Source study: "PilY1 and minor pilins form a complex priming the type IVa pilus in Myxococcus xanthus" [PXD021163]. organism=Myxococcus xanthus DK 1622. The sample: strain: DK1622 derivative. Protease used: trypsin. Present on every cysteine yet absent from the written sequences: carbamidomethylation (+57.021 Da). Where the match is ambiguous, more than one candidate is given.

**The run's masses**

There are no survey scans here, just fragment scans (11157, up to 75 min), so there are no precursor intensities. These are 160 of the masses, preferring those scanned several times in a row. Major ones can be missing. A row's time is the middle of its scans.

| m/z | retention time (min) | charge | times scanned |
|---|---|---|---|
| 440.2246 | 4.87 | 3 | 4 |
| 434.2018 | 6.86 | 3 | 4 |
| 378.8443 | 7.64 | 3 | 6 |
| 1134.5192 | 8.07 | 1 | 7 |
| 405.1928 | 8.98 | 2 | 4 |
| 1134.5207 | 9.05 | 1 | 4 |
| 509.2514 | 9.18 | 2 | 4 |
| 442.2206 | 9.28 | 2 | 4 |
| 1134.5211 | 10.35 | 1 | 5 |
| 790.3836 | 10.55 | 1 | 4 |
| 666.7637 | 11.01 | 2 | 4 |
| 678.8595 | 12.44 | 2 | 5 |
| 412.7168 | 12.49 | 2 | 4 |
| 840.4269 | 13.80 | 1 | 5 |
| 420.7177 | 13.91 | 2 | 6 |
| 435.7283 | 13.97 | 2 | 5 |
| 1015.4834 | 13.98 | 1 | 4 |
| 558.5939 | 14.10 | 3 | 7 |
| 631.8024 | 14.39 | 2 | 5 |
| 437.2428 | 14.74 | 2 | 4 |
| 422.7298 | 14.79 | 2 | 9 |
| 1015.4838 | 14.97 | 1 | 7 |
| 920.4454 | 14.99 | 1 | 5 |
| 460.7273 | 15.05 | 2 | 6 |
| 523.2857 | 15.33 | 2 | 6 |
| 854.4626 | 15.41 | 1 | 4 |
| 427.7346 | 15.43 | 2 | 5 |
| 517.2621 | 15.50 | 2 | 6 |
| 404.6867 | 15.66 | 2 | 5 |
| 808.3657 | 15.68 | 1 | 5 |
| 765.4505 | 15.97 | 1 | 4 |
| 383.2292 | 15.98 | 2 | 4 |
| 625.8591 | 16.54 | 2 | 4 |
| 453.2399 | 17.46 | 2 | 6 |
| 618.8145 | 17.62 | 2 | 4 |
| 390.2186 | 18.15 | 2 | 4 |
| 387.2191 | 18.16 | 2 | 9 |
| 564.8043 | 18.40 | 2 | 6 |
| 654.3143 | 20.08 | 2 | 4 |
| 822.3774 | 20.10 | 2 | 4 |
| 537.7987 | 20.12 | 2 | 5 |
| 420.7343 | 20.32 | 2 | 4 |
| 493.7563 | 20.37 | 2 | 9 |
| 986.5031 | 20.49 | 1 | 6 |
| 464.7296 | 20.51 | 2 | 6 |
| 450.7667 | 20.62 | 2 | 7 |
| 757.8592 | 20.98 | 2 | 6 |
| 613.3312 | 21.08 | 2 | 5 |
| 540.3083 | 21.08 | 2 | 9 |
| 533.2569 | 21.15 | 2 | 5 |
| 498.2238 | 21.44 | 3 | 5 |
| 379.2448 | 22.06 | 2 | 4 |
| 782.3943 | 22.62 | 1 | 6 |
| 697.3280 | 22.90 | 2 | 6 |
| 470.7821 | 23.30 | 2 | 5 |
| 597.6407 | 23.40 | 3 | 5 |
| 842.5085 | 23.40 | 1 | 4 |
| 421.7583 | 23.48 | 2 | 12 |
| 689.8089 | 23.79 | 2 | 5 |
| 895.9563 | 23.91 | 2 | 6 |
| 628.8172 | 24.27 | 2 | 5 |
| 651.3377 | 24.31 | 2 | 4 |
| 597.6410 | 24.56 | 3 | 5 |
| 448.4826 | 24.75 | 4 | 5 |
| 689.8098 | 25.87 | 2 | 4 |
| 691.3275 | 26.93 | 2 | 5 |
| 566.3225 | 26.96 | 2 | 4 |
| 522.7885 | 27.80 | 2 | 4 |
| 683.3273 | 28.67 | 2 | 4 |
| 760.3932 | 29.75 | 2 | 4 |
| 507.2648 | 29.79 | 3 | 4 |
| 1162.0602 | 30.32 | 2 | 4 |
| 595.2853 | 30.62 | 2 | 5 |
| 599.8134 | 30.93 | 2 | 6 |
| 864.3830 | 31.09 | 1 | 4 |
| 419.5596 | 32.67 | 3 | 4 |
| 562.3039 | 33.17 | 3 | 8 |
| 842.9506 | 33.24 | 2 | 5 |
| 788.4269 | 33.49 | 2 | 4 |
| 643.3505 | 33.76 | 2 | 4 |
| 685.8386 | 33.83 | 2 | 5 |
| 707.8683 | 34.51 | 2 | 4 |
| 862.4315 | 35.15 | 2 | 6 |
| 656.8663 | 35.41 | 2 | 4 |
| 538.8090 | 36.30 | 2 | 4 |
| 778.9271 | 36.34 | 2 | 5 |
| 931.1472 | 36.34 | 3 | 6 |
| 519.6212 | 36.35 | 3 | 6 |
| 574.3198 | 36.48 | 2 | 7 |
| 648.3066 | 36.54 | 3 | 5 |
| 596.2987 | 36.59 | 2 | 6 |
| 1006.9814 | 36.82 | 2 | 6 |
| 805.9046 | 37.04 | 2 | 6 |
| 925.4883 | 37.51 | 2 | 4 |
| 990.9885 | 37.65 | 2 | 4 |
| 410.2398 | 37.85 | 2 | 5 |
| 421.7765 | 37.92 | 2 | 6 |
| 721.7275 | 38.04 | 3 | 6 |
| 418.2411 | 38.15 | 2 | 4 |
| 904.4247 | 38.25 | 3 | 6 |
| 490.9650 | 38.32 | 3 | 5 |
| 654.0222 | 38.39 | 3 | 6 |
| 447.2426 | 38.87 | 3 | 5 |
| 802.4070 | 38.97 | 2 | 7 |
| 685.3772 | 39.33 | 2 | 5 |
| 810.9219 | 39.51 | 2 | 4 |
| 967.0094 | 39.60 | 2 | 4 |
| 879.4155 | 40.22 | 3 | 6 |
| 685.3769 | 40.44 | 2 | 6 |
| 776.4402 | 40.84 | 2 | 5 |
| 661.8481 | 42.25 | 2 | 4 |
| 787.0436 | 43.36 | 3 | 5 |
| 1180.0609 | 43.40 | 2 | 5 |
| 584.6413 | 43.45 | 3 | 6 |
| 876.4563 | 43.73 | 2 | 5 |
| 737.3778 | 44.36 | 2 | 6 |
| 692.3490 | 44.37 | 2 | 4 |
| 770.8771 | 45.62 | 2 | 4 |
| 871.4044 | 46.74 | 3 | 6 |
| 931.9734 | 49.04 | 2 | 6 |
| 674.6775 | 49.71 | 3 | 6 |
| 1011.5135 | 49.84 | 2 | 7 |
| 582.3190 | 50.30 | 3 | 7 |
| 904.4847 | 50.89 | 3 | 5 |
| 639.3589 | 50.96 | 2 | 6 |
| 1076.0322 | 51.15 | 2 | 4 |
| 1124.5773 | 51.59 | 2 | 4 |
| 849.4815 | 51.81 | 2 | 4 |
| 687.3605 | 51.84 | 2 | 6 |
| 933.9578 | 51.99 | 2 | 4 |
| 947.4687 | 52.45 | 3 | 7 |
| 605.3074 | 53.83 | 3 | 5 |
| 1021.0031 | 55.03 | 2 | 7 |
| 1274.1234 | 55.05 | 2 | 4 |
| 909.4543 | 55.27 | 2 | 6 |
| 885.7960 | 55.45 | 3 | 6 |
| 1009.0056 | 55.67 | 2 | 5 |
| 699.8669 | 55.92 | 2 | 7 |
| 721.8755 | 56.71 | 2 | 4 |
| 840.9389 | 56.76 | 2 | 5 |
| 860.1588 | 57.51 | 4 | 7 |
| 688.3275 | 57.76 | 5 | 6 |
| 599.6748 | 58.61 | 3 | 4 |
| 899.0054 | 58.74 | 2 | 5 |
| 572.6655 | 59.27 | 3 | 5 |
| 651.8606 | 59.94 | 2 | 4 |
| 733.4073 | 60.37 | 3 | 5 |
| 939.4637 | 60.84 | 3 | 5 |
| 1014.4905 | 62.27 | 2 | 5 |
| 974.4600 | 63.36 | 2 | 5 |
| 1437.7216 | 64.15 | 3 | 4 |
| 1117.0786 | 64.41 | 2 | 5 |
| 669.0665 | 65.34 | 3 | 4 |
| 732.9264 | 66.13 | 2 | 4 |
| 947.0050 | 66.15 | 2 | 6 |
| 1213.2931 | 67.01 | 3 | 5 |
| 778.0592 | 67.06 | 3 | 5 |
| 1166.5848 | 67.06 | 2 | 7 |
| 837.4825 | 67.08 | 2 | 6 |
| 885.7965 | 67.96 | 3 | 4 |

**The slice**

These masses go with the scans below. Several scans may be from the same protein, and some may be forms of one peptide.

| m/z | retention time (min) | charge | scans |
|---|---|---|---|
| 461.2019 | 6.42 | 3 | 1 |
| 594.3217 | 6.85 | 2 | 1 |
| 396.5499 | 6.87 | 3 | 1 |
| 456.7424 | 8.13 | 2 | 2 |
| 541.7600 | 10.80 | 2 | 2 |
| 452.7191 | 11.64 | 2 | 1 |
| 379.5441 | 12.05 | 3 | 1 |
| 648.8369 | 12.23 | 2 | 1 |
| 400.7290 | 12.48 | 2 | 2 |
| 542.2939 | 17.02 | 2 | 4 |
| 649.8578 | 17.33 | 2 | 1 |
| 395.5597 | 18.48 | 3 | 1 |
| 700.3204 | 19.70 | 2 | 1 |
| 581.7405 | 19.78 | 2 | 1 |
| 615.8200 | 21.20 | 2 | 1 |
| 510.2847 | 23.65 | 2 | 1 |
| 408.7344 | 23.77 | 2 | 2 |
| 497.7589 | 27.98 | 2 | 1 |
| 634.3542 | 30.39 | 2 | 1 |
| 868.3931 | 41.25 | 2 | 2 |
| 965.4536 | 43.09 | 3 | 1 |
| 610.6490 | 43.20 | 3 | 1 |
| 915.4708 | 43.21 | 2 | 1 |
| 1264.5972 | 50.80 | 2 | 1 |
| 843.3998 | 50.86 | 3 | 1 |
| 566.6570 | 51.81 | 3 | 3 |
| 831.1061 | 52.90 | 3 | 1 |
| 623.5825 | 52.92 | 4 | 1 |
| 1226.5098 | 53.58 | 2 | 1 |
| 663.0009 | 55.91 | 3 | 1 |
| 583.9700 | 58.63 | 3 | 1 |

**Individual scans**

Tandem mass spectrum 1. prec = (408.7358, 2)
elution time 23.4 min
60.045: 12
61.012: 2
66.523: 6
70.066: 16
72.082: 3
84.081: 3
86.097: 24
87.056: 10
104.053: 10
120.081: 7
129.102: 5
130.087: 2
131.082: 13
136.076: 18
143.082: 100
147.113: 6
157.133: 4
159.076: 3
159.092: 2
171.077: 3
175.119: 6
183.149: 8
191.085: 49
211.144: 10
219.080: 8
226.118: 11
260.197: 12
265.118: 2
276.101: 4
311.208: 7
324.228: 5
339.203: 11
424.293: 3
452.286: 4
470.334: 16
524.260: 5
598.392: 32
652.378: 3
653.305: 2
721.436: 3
Ions assigned:
147.113 → y1
260.197 → y2
470.334 → y4
598.392 → y6
219.080 → b2
276.101 → b3
129.102 → y1-H2O
130.087 → y1-NH3
60.045 → a1
191.085 → a2
183.149 → PI-CO internal
211.144 → PI internal
226.118 → GAP internal
324.228 → PII internal
339.203 → GAPI internal
70.066 → imm P
84.081 → imm K-NH3
86.097 → imm L/I
104.053 → imm M
Rank 1: SMGAPIIK (99%)

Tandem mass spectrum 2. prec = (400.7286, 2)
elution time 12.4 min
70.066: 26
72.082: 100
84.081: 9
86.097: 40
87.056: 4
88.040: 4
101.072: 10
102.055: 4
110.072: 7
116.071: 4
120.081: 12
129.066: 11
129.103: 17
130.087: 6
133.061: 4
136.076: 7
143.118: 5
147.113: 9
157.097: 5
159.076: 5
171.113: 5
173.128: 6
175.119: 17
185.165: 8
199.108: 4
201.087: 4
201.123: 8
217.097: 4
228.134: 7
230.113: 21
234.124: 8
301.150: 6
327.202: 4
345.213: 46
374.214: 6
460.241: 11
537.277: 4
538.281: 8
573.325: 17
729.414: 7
Ions assigned:
147.113 → y1
345.213 → y3
460.241 → y4
573.325 → y5
729.414 → y7
129.066 → b2
228.134 → b3
129.103 → y1-H2O
130.087 → y1-NH3
327.202 → y3-H2O
101.072 → a2
157.097 → GV internal
171.113 → PT-CO internal
199.108 → PT internal
70.066 → imm P
72.082 → imm V
84.081 → imm K-NH3
86.097 → imm L/I
88.040 → imm D
Rank 1: AGVIDPTK (99%)

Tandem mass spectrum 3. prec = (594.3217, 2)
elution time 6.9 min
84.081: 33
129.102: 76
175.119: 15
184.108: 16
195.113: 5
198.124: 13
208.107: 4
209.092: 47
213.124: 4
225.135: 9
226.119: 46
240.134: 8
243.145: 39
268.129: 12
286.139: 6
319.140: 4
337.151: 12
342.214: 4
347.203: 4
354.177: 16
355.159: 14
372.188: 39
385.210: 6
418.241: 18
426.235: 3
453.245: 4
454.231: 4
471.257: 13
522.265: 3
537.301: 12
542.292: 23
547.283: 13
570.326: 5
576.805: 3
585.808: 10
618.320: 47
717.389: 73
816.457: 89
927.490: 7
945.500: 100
Ions assigned:
175.119 → y1
347.203 → y3
418.241 → y4
547.283 → y5
618.320 → y6
717.389 → y7
816.457 → y8
945.500 → y9
537.301 → y10++
243.145 → b2
372.188 → b3
471.257 → b4
570.326 → b5
927.490 → y9-H2O
225.135 → b2-H2O
226.119 → b2-NH3
354.177 → b3-H2O
355.159 → b3-NH3
453.245 → b4-H2O
454.231 → b4-NH3
585.808 → parent-NH3++
84.081 → imm K-NH3
Rank 1: NKEVVAEATAR (99%)

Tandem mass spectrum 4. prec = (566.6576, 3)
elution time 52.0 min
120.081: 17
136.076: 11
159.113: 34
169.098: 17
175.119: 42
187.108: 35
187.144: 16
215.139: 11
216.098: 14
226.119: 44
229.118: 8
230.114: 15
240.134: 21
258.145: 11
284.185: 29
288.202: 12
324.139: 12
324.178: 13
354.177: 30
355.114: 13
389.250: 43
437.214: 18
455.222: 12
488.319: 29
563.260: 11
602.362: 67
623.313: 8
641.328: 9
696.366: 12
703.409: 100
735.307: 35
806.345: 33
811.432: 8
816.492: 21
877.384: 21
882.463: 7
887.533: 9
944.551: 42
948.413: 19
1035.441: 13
Ions assigned:
175.119 → y1
288.202 → y2
389.250 → y3
488.319 → y4
602.362 → y5
703.409 → y6
816.492 → y7
887.533 → y8
944.551 → y9
187.108 → b2
641.328 → b6
811.432 → b8
882.463 → b9
169.098 → b2-H2O
623.313 → b6-H2O
159.113 → a2
187.144 → TL-CO internal
215.139 → TL internal
216.098 → TN internal
226.119 → PQ internal
230.114 → QT internal
354.177 → PQQ internal
455.222 → PQQT internal
Rank 1: VSPQQTLGALTNVTLR (50%); or VSPQQTIGALTNVTLR (50%)
Leucine and isoleucine cannot be told apart here.

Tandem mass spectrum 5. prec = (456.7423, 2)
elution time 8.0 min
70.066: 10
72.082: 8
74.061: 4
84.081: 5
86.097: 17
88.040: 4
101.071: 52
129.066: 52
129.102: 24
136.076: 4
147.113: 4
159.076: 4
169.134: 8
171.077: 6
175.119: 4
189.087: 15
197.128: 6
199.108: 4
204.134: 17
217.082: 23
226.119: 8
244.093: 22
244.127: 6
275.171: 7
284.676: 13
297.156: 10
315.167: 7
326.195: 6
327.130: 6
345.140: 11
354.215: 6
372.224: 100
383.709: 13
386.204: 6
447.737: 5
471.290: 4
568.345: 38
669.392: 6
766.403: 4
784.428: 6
Ions assigned:
147.113 → y1
204.134 → y2
275.171 → y3
372.224 → y4
471.290 → y5
568.345 → y6
284.676 → y6++
669.392 → y7
129.066 → b2
244.093 → b3
345.140 → b4
129.102 → y1-H2O
354.215 → y4-H2O
326.195 → y7-H2O++
766.403 → y8-H2O
383.709 → y8-H2O++
327.130 → b4-H2O
101.071 → a2
447.737 → parent-H2O++
169.134 → PV-CO internal
189.087 → DT-CO internal
197.128 → PV internal
199.108 → TP internal
217.082 → DT internal
226.119 → PAG internal
70.066 → imm P
72.082 → imm V
74.061 → imm T
84.081 → imm K-NH3
88.040 → imm D
Rank 1: GADTPVPAGK (99%)

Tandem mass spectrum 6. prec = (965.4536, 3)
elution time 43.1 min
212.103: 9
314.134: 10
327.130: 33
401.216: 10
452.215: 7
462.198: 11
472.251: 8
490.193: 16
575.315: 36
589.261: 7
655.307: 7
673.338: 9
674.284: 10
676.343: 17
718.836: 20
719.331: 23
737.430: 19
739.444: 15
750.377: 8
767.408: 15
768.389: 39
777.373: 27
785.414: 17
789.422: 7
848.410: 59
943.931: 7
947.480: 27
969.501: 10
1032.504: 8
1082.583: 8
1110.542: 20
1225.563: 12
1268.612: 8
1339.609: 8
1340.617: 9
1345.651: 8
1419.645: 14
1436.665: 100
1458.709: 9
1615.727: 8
Ions assigned:
575.315 → y5
777.373 → y7
848.410 → y8
947.480 → y9
1110.542 → y10
1225.563 → y11
1339.609 → y12
1436.665 → y13
718.836 → y13++
785.414 → b8
1419.645 → y13-NH3
655.307 → b7-NH3
767.408 → b8-H2O
768.389 → b8-NH3
212.103 → PN internal
314.134 → PDT internal
327.130 → PND internal
462.198 → TTCV internal
490.193 → PNDY internal
589.261 → PNDYV internal
674.284 → PDTTCV internal
719.331 → y13++ 13C
1340.617 → y12 13C
Rank 1: QGSLTANLPDTTCVPNDYVASDGTLER (90%)

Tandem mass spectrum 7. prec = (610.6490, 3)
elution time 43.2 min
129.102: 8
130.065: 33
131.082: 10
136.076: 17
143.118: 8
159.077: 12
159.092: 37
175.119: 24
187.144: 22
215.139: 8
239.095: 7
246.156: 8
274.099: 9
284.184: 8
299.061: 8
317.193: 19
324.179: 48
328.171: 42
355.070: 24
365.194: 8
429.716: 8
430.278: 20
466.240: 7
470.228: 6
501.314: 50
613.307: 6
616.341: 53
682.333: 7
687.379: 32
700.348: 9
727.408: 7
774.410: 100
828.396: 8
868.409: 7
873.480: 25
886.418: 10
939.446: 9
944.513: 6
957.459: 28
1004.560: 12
Ions assigned:
175.119 → y1
246.156 → y2
317.193 → y3
430.278 → y4
501.314 → y5
616.341 → y6
687.379 → y7
774.410 → y8
873.480 → y9
944.513 → y10
365.194 → b3
466.240 → b4
613.307 → b5
700.348 → b6
886.418 → b7
957.459 → b8
682.333 → b6-H2O
868.409 → b7-H2O
939.446 → b8-H2O
470.228 → b8-H2O++
131.082 → SA-CO internal
159.077 → SA internal
159.092 → imm W
Rank 1: VQHTFSWAVSADALAAR (99%)

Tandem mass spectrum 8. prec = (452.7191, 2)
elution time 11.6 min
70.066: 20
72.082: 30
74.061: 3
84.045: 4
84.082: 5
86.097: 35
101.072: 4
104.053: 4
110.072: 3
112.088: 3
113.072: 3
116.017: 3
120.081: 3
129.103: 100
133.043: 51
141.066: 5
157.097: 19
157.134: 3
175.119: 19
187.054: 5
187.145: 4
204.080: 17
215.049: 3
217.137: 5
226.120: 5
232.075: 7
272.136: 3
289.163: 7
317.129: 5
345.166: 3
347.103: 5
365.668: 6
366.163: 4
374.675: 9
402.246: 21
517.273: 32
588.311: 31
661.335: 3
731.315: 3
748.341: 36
Ions assigned:
175.119 → y1
289.163 → y2
402.246 → y3
517.273 → y4
588.311 → y5
748.341 → y6
374.675 → y6++
157.097 → b2
317.129 → b3
272.136 → y2-NH3
731.315 → y6-NH3
365.668 → y6-H2O++
366.163 → y6-NH3++
129.103 → a2
204.080 → CA-CO internal
232.075 → CA internal
347.103 → CAD internal
72.082 → imm V
86.097 → imm L/I
112.088 → imm R-NH3
133.043 → imm C(cam)
Rank 1: GVCADLNR (99%)

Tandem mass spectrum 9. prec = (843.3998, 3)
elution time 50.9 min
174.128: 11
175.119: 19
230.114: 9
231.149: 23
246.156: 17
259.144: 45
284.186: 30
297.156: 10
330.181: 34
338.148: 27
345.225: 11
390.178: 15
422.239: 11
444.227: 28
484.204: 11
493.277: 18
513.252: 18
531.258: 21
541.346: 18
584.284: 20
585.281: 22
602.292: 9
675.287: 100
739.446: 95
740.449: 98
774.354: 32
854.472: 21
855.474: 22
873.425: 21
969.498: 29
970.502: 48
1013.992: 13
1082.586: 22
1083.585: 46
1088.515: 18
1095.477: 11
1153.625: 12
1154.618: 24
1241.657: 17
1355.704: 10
Ions assigned:
175.119 → y1
675.287 → y6
338.148 → y6++
774.354 → y7
873.425 → y8
1088.515 → y11
1013.992 → y19++
484.204 → b5-H2O
422.239 → PPLN internal
493.277 → PPLNA internal
Rank 1: ESVDAPPLNAPYWGSAVVPGGECR (90%)

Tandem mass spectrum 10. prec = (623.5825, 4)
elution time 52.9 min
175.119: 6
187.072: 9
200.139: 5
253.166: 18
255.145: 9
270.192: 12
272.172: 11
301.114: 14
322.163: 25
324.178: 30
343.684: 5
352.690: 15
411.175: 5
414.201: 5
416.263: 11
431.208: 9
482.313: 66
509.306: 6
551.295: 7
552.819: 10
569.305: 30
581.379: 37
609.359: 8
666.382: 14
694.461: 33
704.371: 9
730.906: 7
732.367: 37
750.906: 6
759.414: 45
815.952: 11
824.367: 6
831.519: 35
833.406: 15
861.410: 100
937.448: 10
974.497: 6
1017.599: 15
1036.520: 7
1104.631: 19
Ions assigned:
175.119 → y1
272.172 → y2
482.313 → y4
581.379 → y5
694.461 → y6
831.519 → y7
416.263 → y7++
1017.599 → y8
509.306 → y8++
1104.631 → y9
552.819 → y9++
609.359 → y10++
666.382 → y11++
730.906 → y12++
759.414 → y13++
815.952 → y14++
270.192 → b2
569.305 → b5
732.367 → b6
861.410 → b7
431.208 → b7++
974.497 → b8
255.145 → y2-NH3
750.906 → y13-NH3++
253.166 → b2-NH3
551.295 → b5-H2O
704.371 → a6
187.072 → GE internal
301.114 → GEN internal
411.175 → SWH internal
414.201 → IGEN internal
Rank 1: IRPDSYEIGENLSWHIVPLPR (99%)

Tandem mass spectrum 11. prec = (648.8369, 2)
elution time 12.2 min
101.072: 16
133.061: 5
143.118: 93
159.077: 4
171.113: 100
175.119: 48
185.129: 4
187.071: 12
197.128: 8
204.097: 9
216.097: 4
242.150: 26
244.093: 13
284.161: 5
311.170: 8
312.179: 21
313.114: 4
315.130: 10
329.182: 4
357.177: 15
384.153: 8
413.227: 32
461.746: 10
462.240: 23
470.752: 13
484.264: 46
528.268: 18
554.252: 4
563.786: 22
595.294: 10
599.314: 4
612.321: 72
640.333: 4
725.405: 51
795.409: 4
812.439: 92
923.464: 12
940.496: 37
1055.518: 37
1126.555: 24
Ions assigned:
175.119 → y1
312.179 → y2
413.227 → y3
484.264 → y4
612.321 → y5
725.405 → y6
812.439 → y7
940.496 → y8
470.752 → y8++
1055.518 → y9
528.268 → y9++
1126.555 → y10
563.786 → y10++
171.113 → b2
242.150 → b3
357.177 → b4
595.294 → y5-NH3
923.464 → y8-NH3
461.746 → y8-H2O++
462.240 → y8-NH3++
554.252 → b6-H2O
795.409 → b8-H2O
143.118 → a2
329.182 → a4
159.077 → AD-CO internal
185.129 → LA internal
187.071 → AD internal
216.097 → QS internal
244.093 → DQ internal
315.130 → ADQ internal
101.072 → imm Q
Rank 1: GLADQSIQATHR (99%)

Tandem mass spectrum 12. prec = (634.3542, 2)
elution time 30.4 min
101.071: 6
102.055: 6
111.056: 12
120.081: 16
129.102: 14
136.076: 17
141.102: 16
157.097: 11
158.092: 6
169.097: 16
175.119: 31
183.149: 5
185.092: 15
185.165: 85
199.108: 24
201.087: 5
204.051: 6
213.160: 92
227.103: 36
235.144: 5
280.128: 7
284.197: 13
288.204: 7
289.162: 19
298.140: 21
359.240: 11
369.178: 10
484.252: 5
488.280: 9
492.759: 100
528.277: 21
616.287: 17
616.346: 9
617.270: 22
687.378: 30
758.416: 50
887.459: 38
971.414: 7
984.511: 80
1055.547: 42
Ions assigned:
175.119 → y1
288.204 → y2
359.240 → y3
488.280 → y4
616.346 → y5
687.378 → y6
758.416 → y7
887.459 → y8
984.511 → y9
492.759 → y9++
1055.547 → y10
528.277 → y10++
213.160 → b2
284.197 → b3
158.092 → y1-NH3
185.165 → a2
141.102 → AP-CO internal
169.097 → AP internal
199.108 → PE-CO internal
201.087 → EA internal
227.103 → PE internal
280.128 → APE-H2O internal
298.140 → APE internal
369.178 → APEA internal
101.071 → imm Q
102.055 → imm E
Rank 1: LVAPEAAQEALR (99%)

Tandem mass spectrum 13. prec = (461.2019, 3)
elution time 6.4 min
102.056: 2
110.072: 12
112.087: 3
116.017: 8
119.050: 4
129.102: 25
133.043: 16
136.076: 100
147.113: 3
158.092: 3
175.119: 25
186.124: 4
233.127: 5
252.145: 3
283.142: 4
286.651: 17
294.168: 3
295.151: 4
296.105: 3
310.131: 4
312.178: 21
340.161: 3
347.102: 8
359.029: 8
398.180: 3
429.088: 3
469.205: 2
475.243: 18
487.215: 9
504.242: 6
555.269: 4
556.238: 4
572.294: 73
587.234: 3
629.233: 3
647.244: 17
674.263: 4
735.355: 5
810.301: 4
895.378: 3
Ions assigned:
175.119 → y1
312.178 → y2
475.243 → y3
572.294 → y4
286.651 → y4++
735.355 → y5
895.378 → y6
487.215 → b5
647.244 → b6
810.301 → b7
158.092 → y1-NH3
294.168 → y2-H2O
295.151 → y2-NH3
555.269 → y4-NH3
283.142 → b3-H2O
340.161 → b4-H2O
469.205 → b5-H2O
629.233 → b6-H2O
186.124 → GK internal
347.102 → GEC internal
398.180 → PYH internal
102.056 → imm E
110.072 → imm H
112.087 → imm R-NH3
133.043 → imm C(cam)
136.076 → imm Y
Rank 1: DGKGECYPYHR (99%)

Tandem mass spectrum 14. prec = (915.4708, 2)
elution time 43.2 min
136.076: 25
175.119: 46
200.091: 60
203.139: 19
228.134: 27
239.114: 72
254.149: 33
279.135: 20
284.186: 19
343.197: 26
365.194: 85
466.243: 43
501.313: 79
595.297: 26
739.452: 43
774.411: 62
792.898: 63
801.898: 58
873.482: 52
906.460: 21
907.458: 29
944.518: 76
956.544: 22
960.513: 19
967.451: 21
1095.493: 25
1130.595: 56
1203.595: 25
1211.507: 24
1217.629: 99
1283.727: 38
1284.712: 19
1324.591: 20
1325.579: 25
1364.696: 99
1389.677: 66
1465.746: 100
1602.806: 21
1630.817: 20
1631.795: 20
The same neutral mass as scan 7, in a different charge state and at about the same time. Recurring here: that scan's b3, b4, y1, y5, y8, y9 and y10.
Ions assigned:
175.119 → y1
501.313 → y5
774.411 → y8
873.482 → y9
944.518 → y10
1130.595 → y11
1217.629 → y12
1364.696 → y13
1465.746 → y14
1602.806 → y15
801.898 → y15++
228.134 → b2
365.194 → b3
466.243 → b4
792.898 → b15++
595.297 → b5-H2O
906.460 → parent-H2O++
239.114 → HT internal
Rank 1: VQHTFSWAVSADALAAR (99%)

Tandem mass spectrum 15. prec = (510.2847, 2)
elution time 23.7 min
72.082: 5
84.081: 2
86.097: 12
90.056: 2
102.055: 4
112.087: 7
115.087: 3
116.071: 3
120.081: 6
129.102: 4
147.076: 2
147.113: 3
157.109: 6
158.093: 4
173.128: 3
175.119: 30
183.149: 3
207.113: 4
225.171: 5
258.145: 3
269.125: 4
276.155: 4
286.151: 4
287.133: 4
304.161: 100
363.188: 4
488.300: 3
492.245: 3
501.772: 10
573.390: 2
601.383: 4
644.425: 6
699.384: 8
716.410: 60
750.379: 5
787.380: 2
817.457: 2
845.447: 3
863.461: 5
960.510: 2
Ions assigned:
175.119 → y1
304.161 → y2
750.379 → y6
863.461 → y7
488.300 → b4
601.383 → b5
716.410 → b6
845.447 → b7
157.109 → y1-H2O
158.093 → y1-NH3
286.151 → y2-H2O
287.133 → y2-NH3
699.384 → b6-NH3
573.390 → a5
817.457 → a7
501.772 → parent-NH3++
86.097 → imm L/I
102.055 → imm E
112.087 → imm R-NH3
120.081 → imm F
Rank 1: RIFALDER (99%)

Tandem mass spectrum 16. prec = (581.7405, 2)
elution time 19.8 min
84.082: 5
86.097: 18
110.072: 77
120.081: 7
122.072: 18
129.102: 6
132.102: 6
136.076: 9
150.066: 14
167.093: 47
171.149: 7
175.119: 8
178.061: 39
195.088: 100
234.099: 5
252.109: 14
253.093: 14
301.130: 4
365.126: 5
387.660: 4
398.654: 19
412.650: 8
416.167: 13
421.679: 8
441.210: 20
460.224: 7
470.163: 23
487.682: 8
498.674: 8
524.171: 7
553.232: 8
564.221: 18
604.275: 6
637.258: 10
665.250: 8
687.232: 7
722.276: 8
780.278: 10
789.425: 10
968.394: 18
Ions assigned:
132.102 → y1
441.210 → y4
604.275 → y5
968.394 → y8
553.232 → y9++
195.088 → b2
252.109 → b3
722.276 → b6
487.682 → b8++
234.099 → b3-H2O
167.093 → a2
253.093 → HD internal
301.130 → YH internal
365.126 → GFC internal
86.097 → imm L/I
110.072 → imm H
120.081 → imm F
136.076 → imm Y
Rank 1: GHGFCYHDGL (99%)

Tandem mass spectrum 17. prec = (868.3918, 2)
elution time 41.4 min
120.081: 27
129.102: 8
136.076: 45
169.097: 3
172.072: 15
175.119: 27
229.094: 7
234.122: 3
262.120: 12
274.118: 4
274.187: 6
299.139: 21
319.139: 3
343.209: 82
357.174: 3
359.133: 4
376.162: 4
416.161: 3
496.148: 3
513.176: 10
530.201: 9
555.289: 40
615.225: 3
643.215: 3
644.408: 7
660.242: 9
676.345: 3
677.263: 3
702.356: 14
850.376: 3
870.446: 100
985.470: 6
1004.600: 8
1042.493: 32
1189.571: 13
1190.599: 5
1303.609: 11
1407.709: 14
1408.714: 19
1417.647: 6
Ions assigned:
175.119 → y1
343.209 → y3
555.289 → y5
702.356 → y6
870.446 → y8
985.470 → y9
1042.493 → y10
1189.571 → y11
1303.609 → y12
1417.647 → y13
172.072 → b2
319.139 → b3
416.161 → b4-NH3
530.201 → b5-NH3
677.263 → b6-NH3
169.097 → PA internal
229.094 → NN internal
234.122 → NF-CO internal
262.120 → NF internal
376.162 → NFN internal
120.081 → imm F
Rank 1: GNFNNFGDPAFPDPAR (99%)

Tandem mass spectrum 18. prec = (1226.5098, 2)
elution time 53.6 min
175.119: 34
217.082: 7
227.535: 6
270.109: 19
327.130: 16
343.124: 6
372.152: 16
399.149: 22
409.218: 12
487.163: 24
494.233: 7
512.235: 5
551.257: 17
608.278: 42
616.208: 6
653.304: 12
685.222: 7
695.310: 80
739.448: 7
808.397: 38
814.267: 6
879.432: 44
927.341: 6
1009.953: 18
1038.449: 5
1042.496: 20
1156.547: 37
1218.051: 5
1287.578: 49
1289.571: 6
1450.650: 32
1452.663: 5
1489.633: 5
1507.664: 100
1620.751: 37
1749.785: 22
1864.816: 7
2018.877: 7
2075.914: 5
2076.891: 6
Ions assigned:
175.119 → y1
494.233 → y4
551.257 → y5
608.278 → y6
695.310 → y7
808.397 → y8
879.432 → y9
1042.496 → y10
1156.547 → y11
1287.578 → y12
1450.650 → y13
1507.664 → y14
1620.751 → y15
1749.785 → y16
1864.816 → y17
2018.877 → y19
1009.953 → y19++
2075.914 → y20
217.082 → b2
685.222 → b7-H2O
814.267 → b8-H2O
270.109 → PGD internal
327.130 → GPGD internal
399.149 → PGDE internal
512.235 → PGDEL internal
Rank 1: SECGPGDELGYMNYALSGGGFDR (99%)

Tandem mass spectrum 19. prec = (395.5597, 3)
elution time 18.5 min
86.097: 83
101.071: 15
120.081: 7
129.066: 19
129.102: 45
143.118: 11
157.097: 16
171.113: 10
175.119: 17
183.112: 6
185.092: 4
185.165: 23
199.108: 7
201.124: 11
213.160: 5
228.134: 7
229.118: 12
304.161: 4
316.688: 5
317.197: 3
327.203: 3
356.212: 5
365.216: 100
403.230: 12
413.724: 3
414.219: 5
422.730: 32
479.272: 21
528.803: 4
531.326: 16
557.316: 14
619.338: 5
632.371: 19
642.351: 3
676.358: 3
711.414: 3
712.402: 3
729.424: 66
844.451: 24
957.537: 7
Compared with scan 2, this peptide measures about 384.21 Da heavier. The peaks in common include that scan's b2 and b3. Shifted by that mass: that scan's y1 to 531.326 (y4 here), y3 to 729.424 (y6 here), y4 to 844.451 (y7 here), y5 to 957.537 (y8 here).
Ions assigned:
175.119 → y1
304.161 → y2
403.230 → y3
531.326 → y4
632.371 → y5
316.688 → y5++
729.424 → y6
365.216 → y6++
844.451 → y7
422.730 → y7++
957.537 → y8
479.272 → y8++
528.803 → y9++
557.316 → y10++
129.066 → b2
228.134 → b3
711.414 → y6-H2O
712.402 → y6-NH3
356.212 → y6-H2O++
413.724 → y7-H2O++
414.219 → y7-NH3++
101.071 → a2
129.102 → GV-CO internal
157.097 → GV internal
171.113 → PT-CO internal
185.165 → VI-CO internal
199.108 → PT internal
201.124 → ID-CO internal
213.160 → VI internal
229.118 → ID internal
327.203 → PTK internal
86.097 → imm L/I
Rank 1: AGVIDPTKVER (99%)

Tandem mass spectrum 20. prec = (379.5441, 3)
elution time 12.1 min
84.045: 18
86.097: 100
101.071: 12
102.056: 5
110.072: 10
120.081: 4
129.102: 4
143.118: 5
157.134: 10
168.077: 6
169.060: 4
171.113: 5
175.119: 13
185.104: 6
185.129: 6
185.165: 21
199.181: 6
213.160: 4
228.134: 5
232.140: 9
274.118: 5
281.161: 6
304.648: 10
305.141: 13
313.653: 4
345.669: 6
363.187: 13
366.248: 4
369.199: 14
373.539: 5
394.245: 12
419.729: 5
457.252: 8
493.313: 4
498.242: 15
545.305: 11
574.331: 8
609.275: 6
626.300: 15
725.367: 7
Ions assigned:
175.119 → y1
232.140 → y2
369.199 → y3
185.104 → y3++
498.242 → y4
626.300 → y5
313.653 → y5++
725.367 → y6
363.187 → y6++
419.729 → y7++
609.275 → y5-NH3
304.648 → y5-H2O++
305.141 → y5-NH3++
168.077 → b2-H2O
169.060 → b2-NH3
281.161 → b3-H2O
394.245 → b4-H2O
493.313 → b5-H2O
101.071 → a1
373.539 → parent-H2O+++
143.118 → GL-CO internal
171.113 → GL internal
185.165 → IV-CO internal
213.160 → IV internal
228.134 → VQ internal
84.045 → imm E-H2O
86.097 → imm L/I
102.056 → imm E
110.072 → imm H
Rank 1: QGLIVQEHGR (99%)

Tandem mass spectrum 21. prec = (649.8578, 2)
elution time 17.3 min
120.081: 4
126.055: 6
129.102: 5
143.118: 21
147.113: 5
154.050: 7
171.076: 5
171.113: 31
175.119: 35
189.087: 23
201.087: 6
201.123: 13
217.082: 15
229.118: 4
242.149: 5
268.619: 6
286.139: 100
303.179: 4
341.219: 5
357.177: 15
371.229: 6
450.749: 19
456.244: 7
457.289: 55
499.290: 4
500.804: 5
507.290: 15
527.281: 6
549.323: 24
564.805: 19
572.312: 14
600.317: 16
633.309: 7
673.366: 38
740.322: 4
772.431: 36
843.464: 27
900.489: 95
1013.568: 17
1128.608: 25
Ions assigned:
175.119 → y1
457.289 → y4
572.312 → y5
673.366 → y6
772.431 → y7
843.464 → y8
900.489 → y9
450.749 → y9++
1013.568 → y10
507.290 → y10++
1128.608 → y11
564.805 → y11++
600.317 → y12++
171.113 → b2
286.139 → b3
456.244 → b5
527.281 → b6
143.118 → a2
499.290 → a6
189.087 → TD-CO internal
201.123 → VT internal
217.082 → TD internal
229.118 → DL internal
242.149 → LGA internal
341.219 → LGAV internal
357.177 → ADLG internal
Rank 1: VADLGAVTDGPKR (99%)

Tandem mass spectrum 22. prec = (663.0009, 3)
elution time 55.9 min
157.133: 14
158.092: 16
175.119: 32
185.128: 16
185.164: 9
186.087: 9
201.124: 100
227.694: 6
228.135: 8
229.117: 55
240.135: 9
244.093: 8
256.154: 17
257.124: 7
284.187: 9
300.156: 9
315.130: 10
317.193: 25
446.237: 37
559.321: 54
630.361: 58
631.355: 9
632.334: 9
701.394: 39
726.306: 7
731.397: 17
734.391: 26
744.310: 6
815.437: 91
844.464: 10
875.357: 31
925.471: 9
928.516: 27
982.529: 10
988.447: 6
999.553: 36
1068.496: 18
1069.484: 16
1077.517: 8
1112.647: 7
Ions assigned:
175.119 → y1
317.193 → y3
446.237 → y4
559.321 → y5
630.361 → y6
701.394 → y7
815.437 → y8
928.516 → y9
999.553 → y10
1112.647 → y11
229.117 → b2
300.156 → b3
744.310 → b7
875.357 → b8
988.447 → b9
158.092 → y1-NH3
982.529 → y10-NH3
726.306 → b7-H2O
201.124 → a2
157.133 → LA-CO internal
185.128 → LA internal
186.087 → NA internal
228.135 → IN internal
244.093 → DQ internal
257.124 → NAA internal
315.130 → ADQ internal
Rank 1: DLADQSNMLAINAAIEAAR (99%)

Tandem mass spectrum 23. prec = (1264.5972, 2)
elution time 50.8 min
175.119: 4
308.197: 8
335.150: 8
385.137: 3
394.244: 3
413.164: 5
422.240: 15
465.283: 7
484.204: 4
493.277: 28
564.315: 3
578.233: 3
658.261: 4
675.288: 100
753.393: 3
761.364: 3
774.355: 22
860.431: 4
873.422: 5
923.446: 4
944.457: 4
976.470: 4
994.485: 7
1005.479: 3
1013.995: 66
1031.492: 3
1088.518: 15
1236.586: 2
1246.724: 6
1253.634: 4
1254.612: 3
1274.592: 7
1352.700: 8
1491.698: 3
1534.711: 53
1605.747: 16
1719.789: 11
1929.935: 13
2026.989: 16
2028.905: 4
Same neutral mass as scan 9, in a different charge state and at about the same time. The peaks in common include scan 9's y1, y6, y7, y8, y11 and y19++.
Ions assigned:
175.119 → y1
335.150 → y2
578.233 → y5
675.288 → y6
774.355 → y7
873.422 → y8
944.457 → y9
1031.492 → y10
1088.518 → y11
1274.592 → y12
1534.711 → y14
1605.747 → y15
1719.789 → y16
1929.935 → y18
2026.989 → y19
1013.995 → y19++
923.446 → b9
994.485 → b10
658.261 → y6-NH3
1005.479 → y19-NH3++
413.164 → b4-H2O
484.204 → b5-H2O
976.470 → b10-H2O
1236.586 → b12-H2O
308.197 → PPL internal
422.240 → PPLN internal
493.277 → PPLNA internal
Rank 1: ESVDAPPLNAPYWGSAVVPGGECR (99%)

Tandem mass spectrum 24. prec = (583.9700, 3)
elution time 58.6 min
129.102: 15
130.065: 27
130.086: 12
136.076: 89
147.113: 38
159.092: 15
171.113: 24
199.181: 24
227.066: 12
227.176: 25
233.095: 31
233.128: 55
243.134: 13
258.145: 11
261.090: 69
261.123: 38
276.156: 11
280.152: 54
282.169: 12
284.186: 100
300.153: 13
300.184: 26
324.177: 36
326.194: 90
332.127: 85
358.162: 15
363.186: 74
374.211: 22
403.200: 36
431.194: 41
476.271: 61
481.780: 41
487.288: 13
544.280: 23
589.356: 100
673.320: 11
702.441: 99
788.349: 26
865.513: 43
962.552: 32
Ions assigned:
147.113 → y1
276.156 → y2
363.186 → y3
476.271 → y4
589.356 → y5
702.441 → y6
865.513 → y7
962.552 → y8
481.780 → y8++
261.090 → b2
332.127 → b3
431.194 → b4
544.280 → b5
673.320 → b6
788.349 → b7
129.102 → y1-H2O
130.086 → y1-NH3
258.145 → y2-H2O
233.095 → a2
403.200 → a4
171.113 → AV internal
199.181 → IL-CO internal
227.176 → IL internal
233.128 → PY-CO internal
243.134 → LE internal
261.123 → PY internal
300.153 → EAV internal
358.162 → LED internal
487.288 → PYIL internal
136.076 → imm Y
Rank 1: MEAVLEDPYILISEK (99%)

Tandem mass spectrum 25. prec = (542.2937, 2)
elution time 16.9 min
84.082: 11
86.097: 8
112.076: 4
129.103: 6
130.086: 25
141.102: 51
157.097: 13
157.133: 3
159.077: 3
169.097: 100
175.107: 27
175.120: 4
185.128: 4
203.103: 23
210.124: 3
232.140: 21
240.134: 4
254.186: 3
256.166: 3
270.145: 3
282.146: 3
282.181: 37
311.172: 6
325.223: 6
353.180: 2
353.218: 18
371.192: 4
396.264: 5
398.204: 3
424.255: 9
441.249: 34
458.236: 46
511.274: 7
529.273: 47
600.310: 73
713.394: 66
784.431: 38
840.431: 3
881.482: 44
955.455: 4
Ions assigned:
175.120 → y1
232.140 → y2
458.236 → y4
529.273 → y5
600.310 → y6
713.394 → y7
784.431 → y8
881.482 → y9
441.249 → y9++
203.103 → b2
371.192 → b4
282.146 → b3-H2O
353.180 → b4-H2O
175.107 → a2
141.102 → PA-CO internal
157.133 → AL-CO internal
169.097 → PA internal
185.128 → AL internal
240.134 → AAP internal
256.166 → ALA internal
270.145 → TPA internal
282.181 → PAL internal
353.218 → PALA internal
424.255 → PALAA internal
86.097 → imm L/I
Rank 1: TTPALAAPEGR (99%)

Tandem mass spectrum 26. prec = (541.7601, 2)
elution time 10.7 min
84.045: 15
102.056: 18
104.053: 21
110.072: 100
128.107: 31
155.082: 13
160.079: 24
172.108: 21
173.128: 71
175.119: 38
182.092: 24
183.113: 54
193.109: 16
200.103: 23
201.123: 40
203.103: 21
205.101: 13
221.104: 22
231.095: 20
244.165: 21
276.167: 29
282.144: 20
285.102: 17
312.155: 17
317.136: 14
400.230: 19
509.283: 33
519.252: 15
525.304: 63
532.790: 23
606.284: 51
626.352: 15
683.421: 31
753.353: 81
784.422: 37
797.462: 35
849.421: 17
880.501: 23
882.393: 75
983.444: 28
Ions assigned:
175.119 → y1
276.167 → y2
519.252 → y4
606.284 → y5
753.353 → y6
882.393 → y7
983.444 → y8
201.123 → b2
183.113 → b2-H2O
312.155 → b3-H2O
173.128 → a2
84.045 → imm E-H2O
102.056 → imm E
Rank 1: VTEFSNETR (99%)

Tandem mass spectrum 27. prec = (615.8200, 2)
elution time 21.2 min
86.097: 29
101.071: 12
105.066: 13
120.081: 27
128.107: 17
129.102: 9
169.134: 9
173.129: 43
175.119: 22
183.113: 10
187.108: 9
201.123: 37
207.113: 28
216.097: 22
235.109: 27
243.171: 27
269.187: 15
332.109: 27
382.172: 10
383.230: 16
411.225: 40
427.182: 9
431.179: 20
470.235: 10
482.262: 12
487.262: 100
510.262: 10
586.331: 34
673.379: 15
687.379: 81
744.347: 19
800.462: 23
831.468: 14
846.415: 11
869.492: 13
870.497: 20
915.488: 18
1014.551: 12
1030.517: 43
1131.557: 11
Ions assigned:
175.119 → y1
487.262 → y5
586.331 → y6
687.379 → y7
800.462 → y8
915.488 → y9
1030.517 → y10
1131.557 → y11
201.123 → b2
431.179 → b4
470.235 → y5-NH3
183.113 → b2-H2O
173.129 → a2
216.097 → AGS internal
332.109 → TDD internal
86.097 → imm L/I
Rank 1: VTDDLTVPAGSR (99%)

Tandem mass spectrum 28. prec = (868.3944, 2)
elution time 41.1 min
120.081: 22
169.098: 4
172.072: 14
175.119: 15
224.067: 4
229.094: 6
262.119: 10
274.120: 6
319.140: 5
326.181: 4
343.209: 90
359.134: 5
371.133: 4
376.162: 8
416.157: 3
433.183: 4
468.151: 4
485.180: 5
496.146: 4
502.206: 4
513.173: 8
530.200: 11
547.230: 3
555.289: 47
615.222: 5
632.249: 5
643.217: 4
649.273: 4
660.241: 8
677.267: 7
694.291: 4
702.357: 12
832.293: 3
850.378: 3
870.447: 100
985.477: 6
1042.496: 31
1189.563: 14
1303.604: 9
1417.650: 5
Same precursor as scan 17 and at about the same time. The peaks in common include that scan's y5, y6, y8, y9, y10, y11, y12 and y13.
Ions assigned:
175.119 → y1
343.209 → y3
555.289 → y5
702.357 → y6
870.447 → y8
985.477 → y9
1042.496 → y10
1189.563 → y11
1303.604 → y12
1417.650 → y13
172.072 → b2
319.140 → b3
433.183 → b4
547.230 → b5
694.291 → b6
326.181 → y3-NH3
416.157 → b4-NH3
530.200 → b5-NH3
677.267 → b6-NH3
169.098 → PA internal
229.094 → NN internal
262.119 → NF internal
376.162 → NFN internal
120.081 → imm F
Rank 1: GNFNNFGDPAFPDPAR (99%)

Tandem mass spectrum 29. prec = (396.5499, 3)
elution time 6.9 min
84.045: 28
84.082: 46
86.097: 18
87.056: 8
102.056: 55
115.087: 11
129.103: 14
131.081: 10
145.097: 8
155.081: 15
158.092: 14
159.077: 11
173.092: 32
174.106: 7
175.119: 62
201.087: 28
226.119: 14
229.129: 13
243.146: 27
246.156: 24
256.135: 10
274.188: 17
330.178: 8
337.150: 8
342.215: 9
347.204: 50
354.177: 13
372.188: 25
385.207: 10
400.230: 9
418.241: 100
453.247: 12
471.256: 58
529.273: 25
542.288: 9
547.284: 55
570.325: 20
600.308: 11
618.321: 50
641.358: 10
Same neutral mass as scan 3, at another charge and at about the same time. Recurring here: that scan's b3, b4, b5, y1, y3, y4, y5 and y6.
Ions assigned:
175.119 → y1
246.156 → y2
347.204 → y3
174.106 → y3++
418.241 → y4
547.284 → y5
618.321 → y6
243.146 → b2
372.188 → b3
471.256 → b4
570.325 → b5
641.358 → b6
158.092 → y1-NH3
229.129 → y2-NH3
330.178 → y3-NH3
400.230 → y4-H2O
529.273 → y5-H2O
600.308 → y6-H2O
226.119 → b2-NH3
354.177 → b3-H2O
453.247 → b4-H2O
87.056 → a1
145.097 → AT-CO internal
155.081 → AT-H2O internal
173.092 → AT internal
201.087 → AE internal
84.045 → imm E-H2O
84.082 → imm K-NH3
102.056 → imm E
Rank 1: NKEVVAEATAR (99%)

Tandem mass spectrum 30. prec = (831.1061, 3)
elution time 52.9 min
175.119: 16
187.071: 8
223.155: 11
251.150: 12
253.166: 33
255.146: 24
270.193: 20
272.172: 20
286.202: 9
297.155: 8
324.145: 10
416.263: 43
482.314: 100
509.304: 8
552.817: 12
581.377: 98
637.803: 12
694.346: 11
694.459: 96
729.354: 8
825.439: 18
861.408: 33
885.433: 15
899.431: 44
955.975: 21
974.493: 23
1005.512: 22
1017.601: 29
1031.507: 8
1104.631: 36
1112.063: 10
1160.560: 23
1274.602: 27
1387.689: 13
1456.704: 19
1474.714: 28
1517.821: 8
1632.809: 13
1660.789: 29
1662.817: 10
The same neutral mass as scan 10, at another charge and at about the same time. Shared peaks include that scan's y4, y5, y6, y7++, y8, y8++, y9 and y9++.
Ions assigned:
175.119 → y1
272.172 → y2
482.314 → y4
581.377 → y5
694.459 → y6
416.263 → y7++
1017.601 → y8
509.304 → y8++
1104.631 → y9
552.817 → y9++
1517.821 → y13
270.193 → b2
861.408 → b7
974.493 → b8
1031.507 → b9
1160.560 → b10
1274.602 → b11
637.803 → b11++
1387.689 → b12
694.346 → b12++
1474.714 → b13
1660.789 → b14
899.431 → b15++
955.975 → b16++
1005.512 → b17++
255.146 → y2-NH3
253.166 → b2-NH3
1456.704 → b13-H2O
729.354 → b13-NH3++
1632.809 → a14
825.439 → parent-NH3+++
187.071 → GE internal
223.155 → HI-CO internal
251.150 → HI internal
324.145 → WH internal
Rank 1: IRPDSYEIGENLSWHIVPLPR (99%)

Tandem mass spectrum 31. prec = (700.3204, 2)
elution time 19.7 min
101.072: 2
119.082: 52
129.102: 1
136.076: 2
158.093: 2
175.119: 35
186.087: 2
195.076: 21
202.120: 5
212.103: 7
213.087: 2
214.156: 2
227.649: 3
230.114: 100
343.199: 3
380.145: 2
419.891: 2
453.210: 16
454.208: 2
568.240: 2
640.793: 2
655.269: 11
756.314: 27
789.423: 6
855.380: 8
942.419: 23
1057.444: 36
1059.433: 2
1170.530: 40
Ions assigned:
175.119 → y1
453.210 → y3
568.240 → y4
655.269 → y5
756.314 → y6
855.380 → y7
942.419 → y8
1057.444 → y9
1170.530 → y10
230.114 → b2
343.199 → b3
158.093 → y1-NH3
640.793 → y11-H2O++
212.103 → b2-H2O
213.087 → b2-NH3
202.120 → a2
101.072 → imm Q
136.076 → imm Y
Rank 1: TQIDSVTSDYDR (99%)

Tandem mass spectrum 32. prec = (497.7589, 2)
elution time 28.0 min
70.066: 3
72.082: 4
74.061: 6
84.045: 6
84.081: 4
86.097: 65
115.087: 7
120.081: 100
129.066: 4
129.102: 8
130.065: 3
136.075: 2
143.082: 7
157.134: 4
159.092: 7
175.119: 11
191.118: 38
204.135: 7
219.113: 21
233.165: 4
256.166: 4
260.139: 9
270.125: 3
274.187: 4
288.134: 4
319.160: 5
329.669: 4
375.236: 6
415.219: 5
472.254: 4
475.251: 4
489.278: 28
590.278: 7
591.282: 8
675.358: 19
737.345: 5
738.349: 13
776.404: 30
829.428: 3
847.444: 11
Ions assigned:
175.119 → y1
274.187 → y2
375.236 → y3
489.278 → y4
675.358 → y5
776.404 → y6
847.444 → y7
219.113 → b2
472.254 → y4-NH3
329.669 → y5-NH3++
829.428 → y7-H2O
415.219 → y7-H2O++
191.118 → a2
260.139 → TW-CO internal
270.125 → TW-H2O internal
288.134 → TW internal
72.082 → imm V
74.061 → imm T
120.081 → imm F
159.092 → imm W
Rank 1: FATWNTVR (99%)

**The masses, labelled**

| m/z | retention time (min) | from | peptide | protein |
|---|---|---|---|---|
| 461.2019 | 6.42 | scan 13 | DGKGECYPYHR | Lipoprotein (Q1D180) |
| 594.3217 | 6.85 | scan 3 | NKEVVAEATAR | Tetratricopeptide repeat protein (Q1D4P0) |
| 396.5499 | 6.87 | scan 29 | NKEVVAEATAR | Tetratricopeptide repeat protein (Q1D4P0) |
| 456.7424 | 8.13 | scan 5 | GADTPVPAGK | Oligopeptide transporter, OPT family (Q1D720) |
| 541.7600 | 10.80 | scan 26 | VTEFSNETR | Oligopeptide transporter, OPT family (Q1D720) |
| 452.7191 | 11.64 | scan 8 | GVCADLNR | Lipoprotein (Q1D180) |
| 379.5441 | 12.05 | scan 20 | QGLIVQEHGR | Oligopeptide transporter, OPT family (Q1D720) |
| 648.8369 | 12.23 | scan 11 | GLADQSIQATHR | Methyl-accepting chemotaxis protein (MCP) signaling domain (Q1D6S3) |
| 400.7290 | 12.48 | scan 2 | AGVIDPTK | groEL1 |
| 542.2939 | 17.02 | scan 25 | TTPALAAPEGR | Methyl-accepting chemotaxis protein (MCP) signaling domain (Q1D6S3) |
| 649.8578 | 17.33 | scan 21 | VADLGAVTDGPKR | Oligopeptide transporter, OPT family (Q1D720) |
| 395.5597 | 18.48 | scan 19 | AGVIDPTKVER | groEL1 |
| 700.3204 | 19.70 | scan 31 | TQIDSVTSDYDR | groEL1 |
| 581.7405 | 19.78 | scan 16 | GHGFCYHDGL | Lipoprotein (Q1D180) |
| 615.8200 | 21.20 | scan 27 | VTDDLTVPAGSR | Lipoprotein (Q1D1N1) |
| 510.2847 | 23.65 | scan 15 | RIFALDER | Methyl-accepting chemotaxis protein (MCP) signaling domain (Q1D6S3) |
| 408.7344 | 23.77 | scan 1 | SMGAPIIK | Tetratricopeptide repeat protein (Q1D4P0) |
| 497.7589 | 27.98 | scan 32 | FATWNTVR | Lipoprotein (Q1D180) |
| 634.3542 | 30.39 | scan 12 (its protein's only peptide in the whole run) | LVAPEAAQEALR | Lipoprotein (Q1DAX3) (rests on one peptide) |
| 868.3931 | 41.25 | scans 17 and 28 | GNFNNFGDPAFPDPAR | Lipoprotein (Q1D180) |
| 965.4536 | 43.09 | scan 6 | QGSLTANLPDTTCVPNDYVASDGTLER | Lipoprotein (Q1D180) |
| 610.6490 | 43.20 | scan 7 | VQHTFSWAVSADALAAR | Oligopeptide transporter, OPT family (Q1D720) |
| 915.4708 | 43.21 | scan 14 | VQHTFSWAVSADALAAR | Oligopeptide transporter, OPT family (Q1D720) |
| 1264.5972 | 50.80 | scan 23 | ESVDAPPLNAPYWGSAVVPGGECR | Lipoprotein (Q1D180) |
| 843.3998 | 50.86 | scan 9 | ESVDAPPLNAPYWGSAVVPGGECR | Lipoprotein (Q1D180) |
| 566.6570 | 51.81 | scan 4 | VSPQQTLGALTNVTLR (I or L uncertain) | Lipoprotein (Q1D180) |
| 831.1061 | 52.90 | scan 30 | IRPDSYEIGENLSWHIVPLPR | Methyl-accepting chemotaxis protein (MCP) signaling domain (Q1D6S3) |
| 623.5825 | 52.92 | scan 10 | IRPDSYEIGENLSWHIVPLPR | Methyl-accepting chemotaxis protein (MCP) signaling domain (Q1D6S3) |
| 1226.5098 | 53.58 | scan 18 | SECGPGDELGYMNYALSGGGFDR | Lipoprotein (Q1D180) |
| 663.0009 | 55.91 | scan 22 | DLADQSNMLAINAAIEAAR | Methyl-accepting chemotaxis protein (MCP) signaling domain (Q1D6S3) |
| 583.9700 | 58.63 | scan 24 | MEAVLEDPYILISEK | groEL1 |

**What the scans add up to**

- Scans 1, 3 and 29: 2 peptides of Tetratricopeptide repeat protein (MXAN_4208, Q1D4P0). These scans cover residues 153-160 and 215-225 of its 261 residues.
- Scans 2, 19, 24 and 31: 4 peptides of Chaperonin GroEL 1 (groEL1, Q1D3Y5). These scans cover residues 211-225, 351-362 and 490-500 of its 547 residues.
- Scans 4, 6, 8, 9, 13, 16, 17, 18, 23, 28 and 32: 9 peptides of Lipoprotein (MXAN_5450, Q1D180). These scans cover residues 84-99, 154-193, 197-204, 212-238, 343-361 and 364-396 of its 396 residues.
- Scans 5, 7, 14, 20, 21 and 26: 5 peptides of Oligopeptide transporter, OPT family (MXAN_3356, Q1D720). These scans cover residues 148-157, 501-526, 579-591 and 600-609 of its 821 residues.
- Scans 10, 11, 15, 22, 25 and 30: 5 peptides of Methyl-accepting chemotaxis protein (MCP) signaling domain (MXAN_3453, Q1D6S3). These scans cover residues 102-112, 158-178, 542-549, 562-580 and 597-608 of its 737 residues.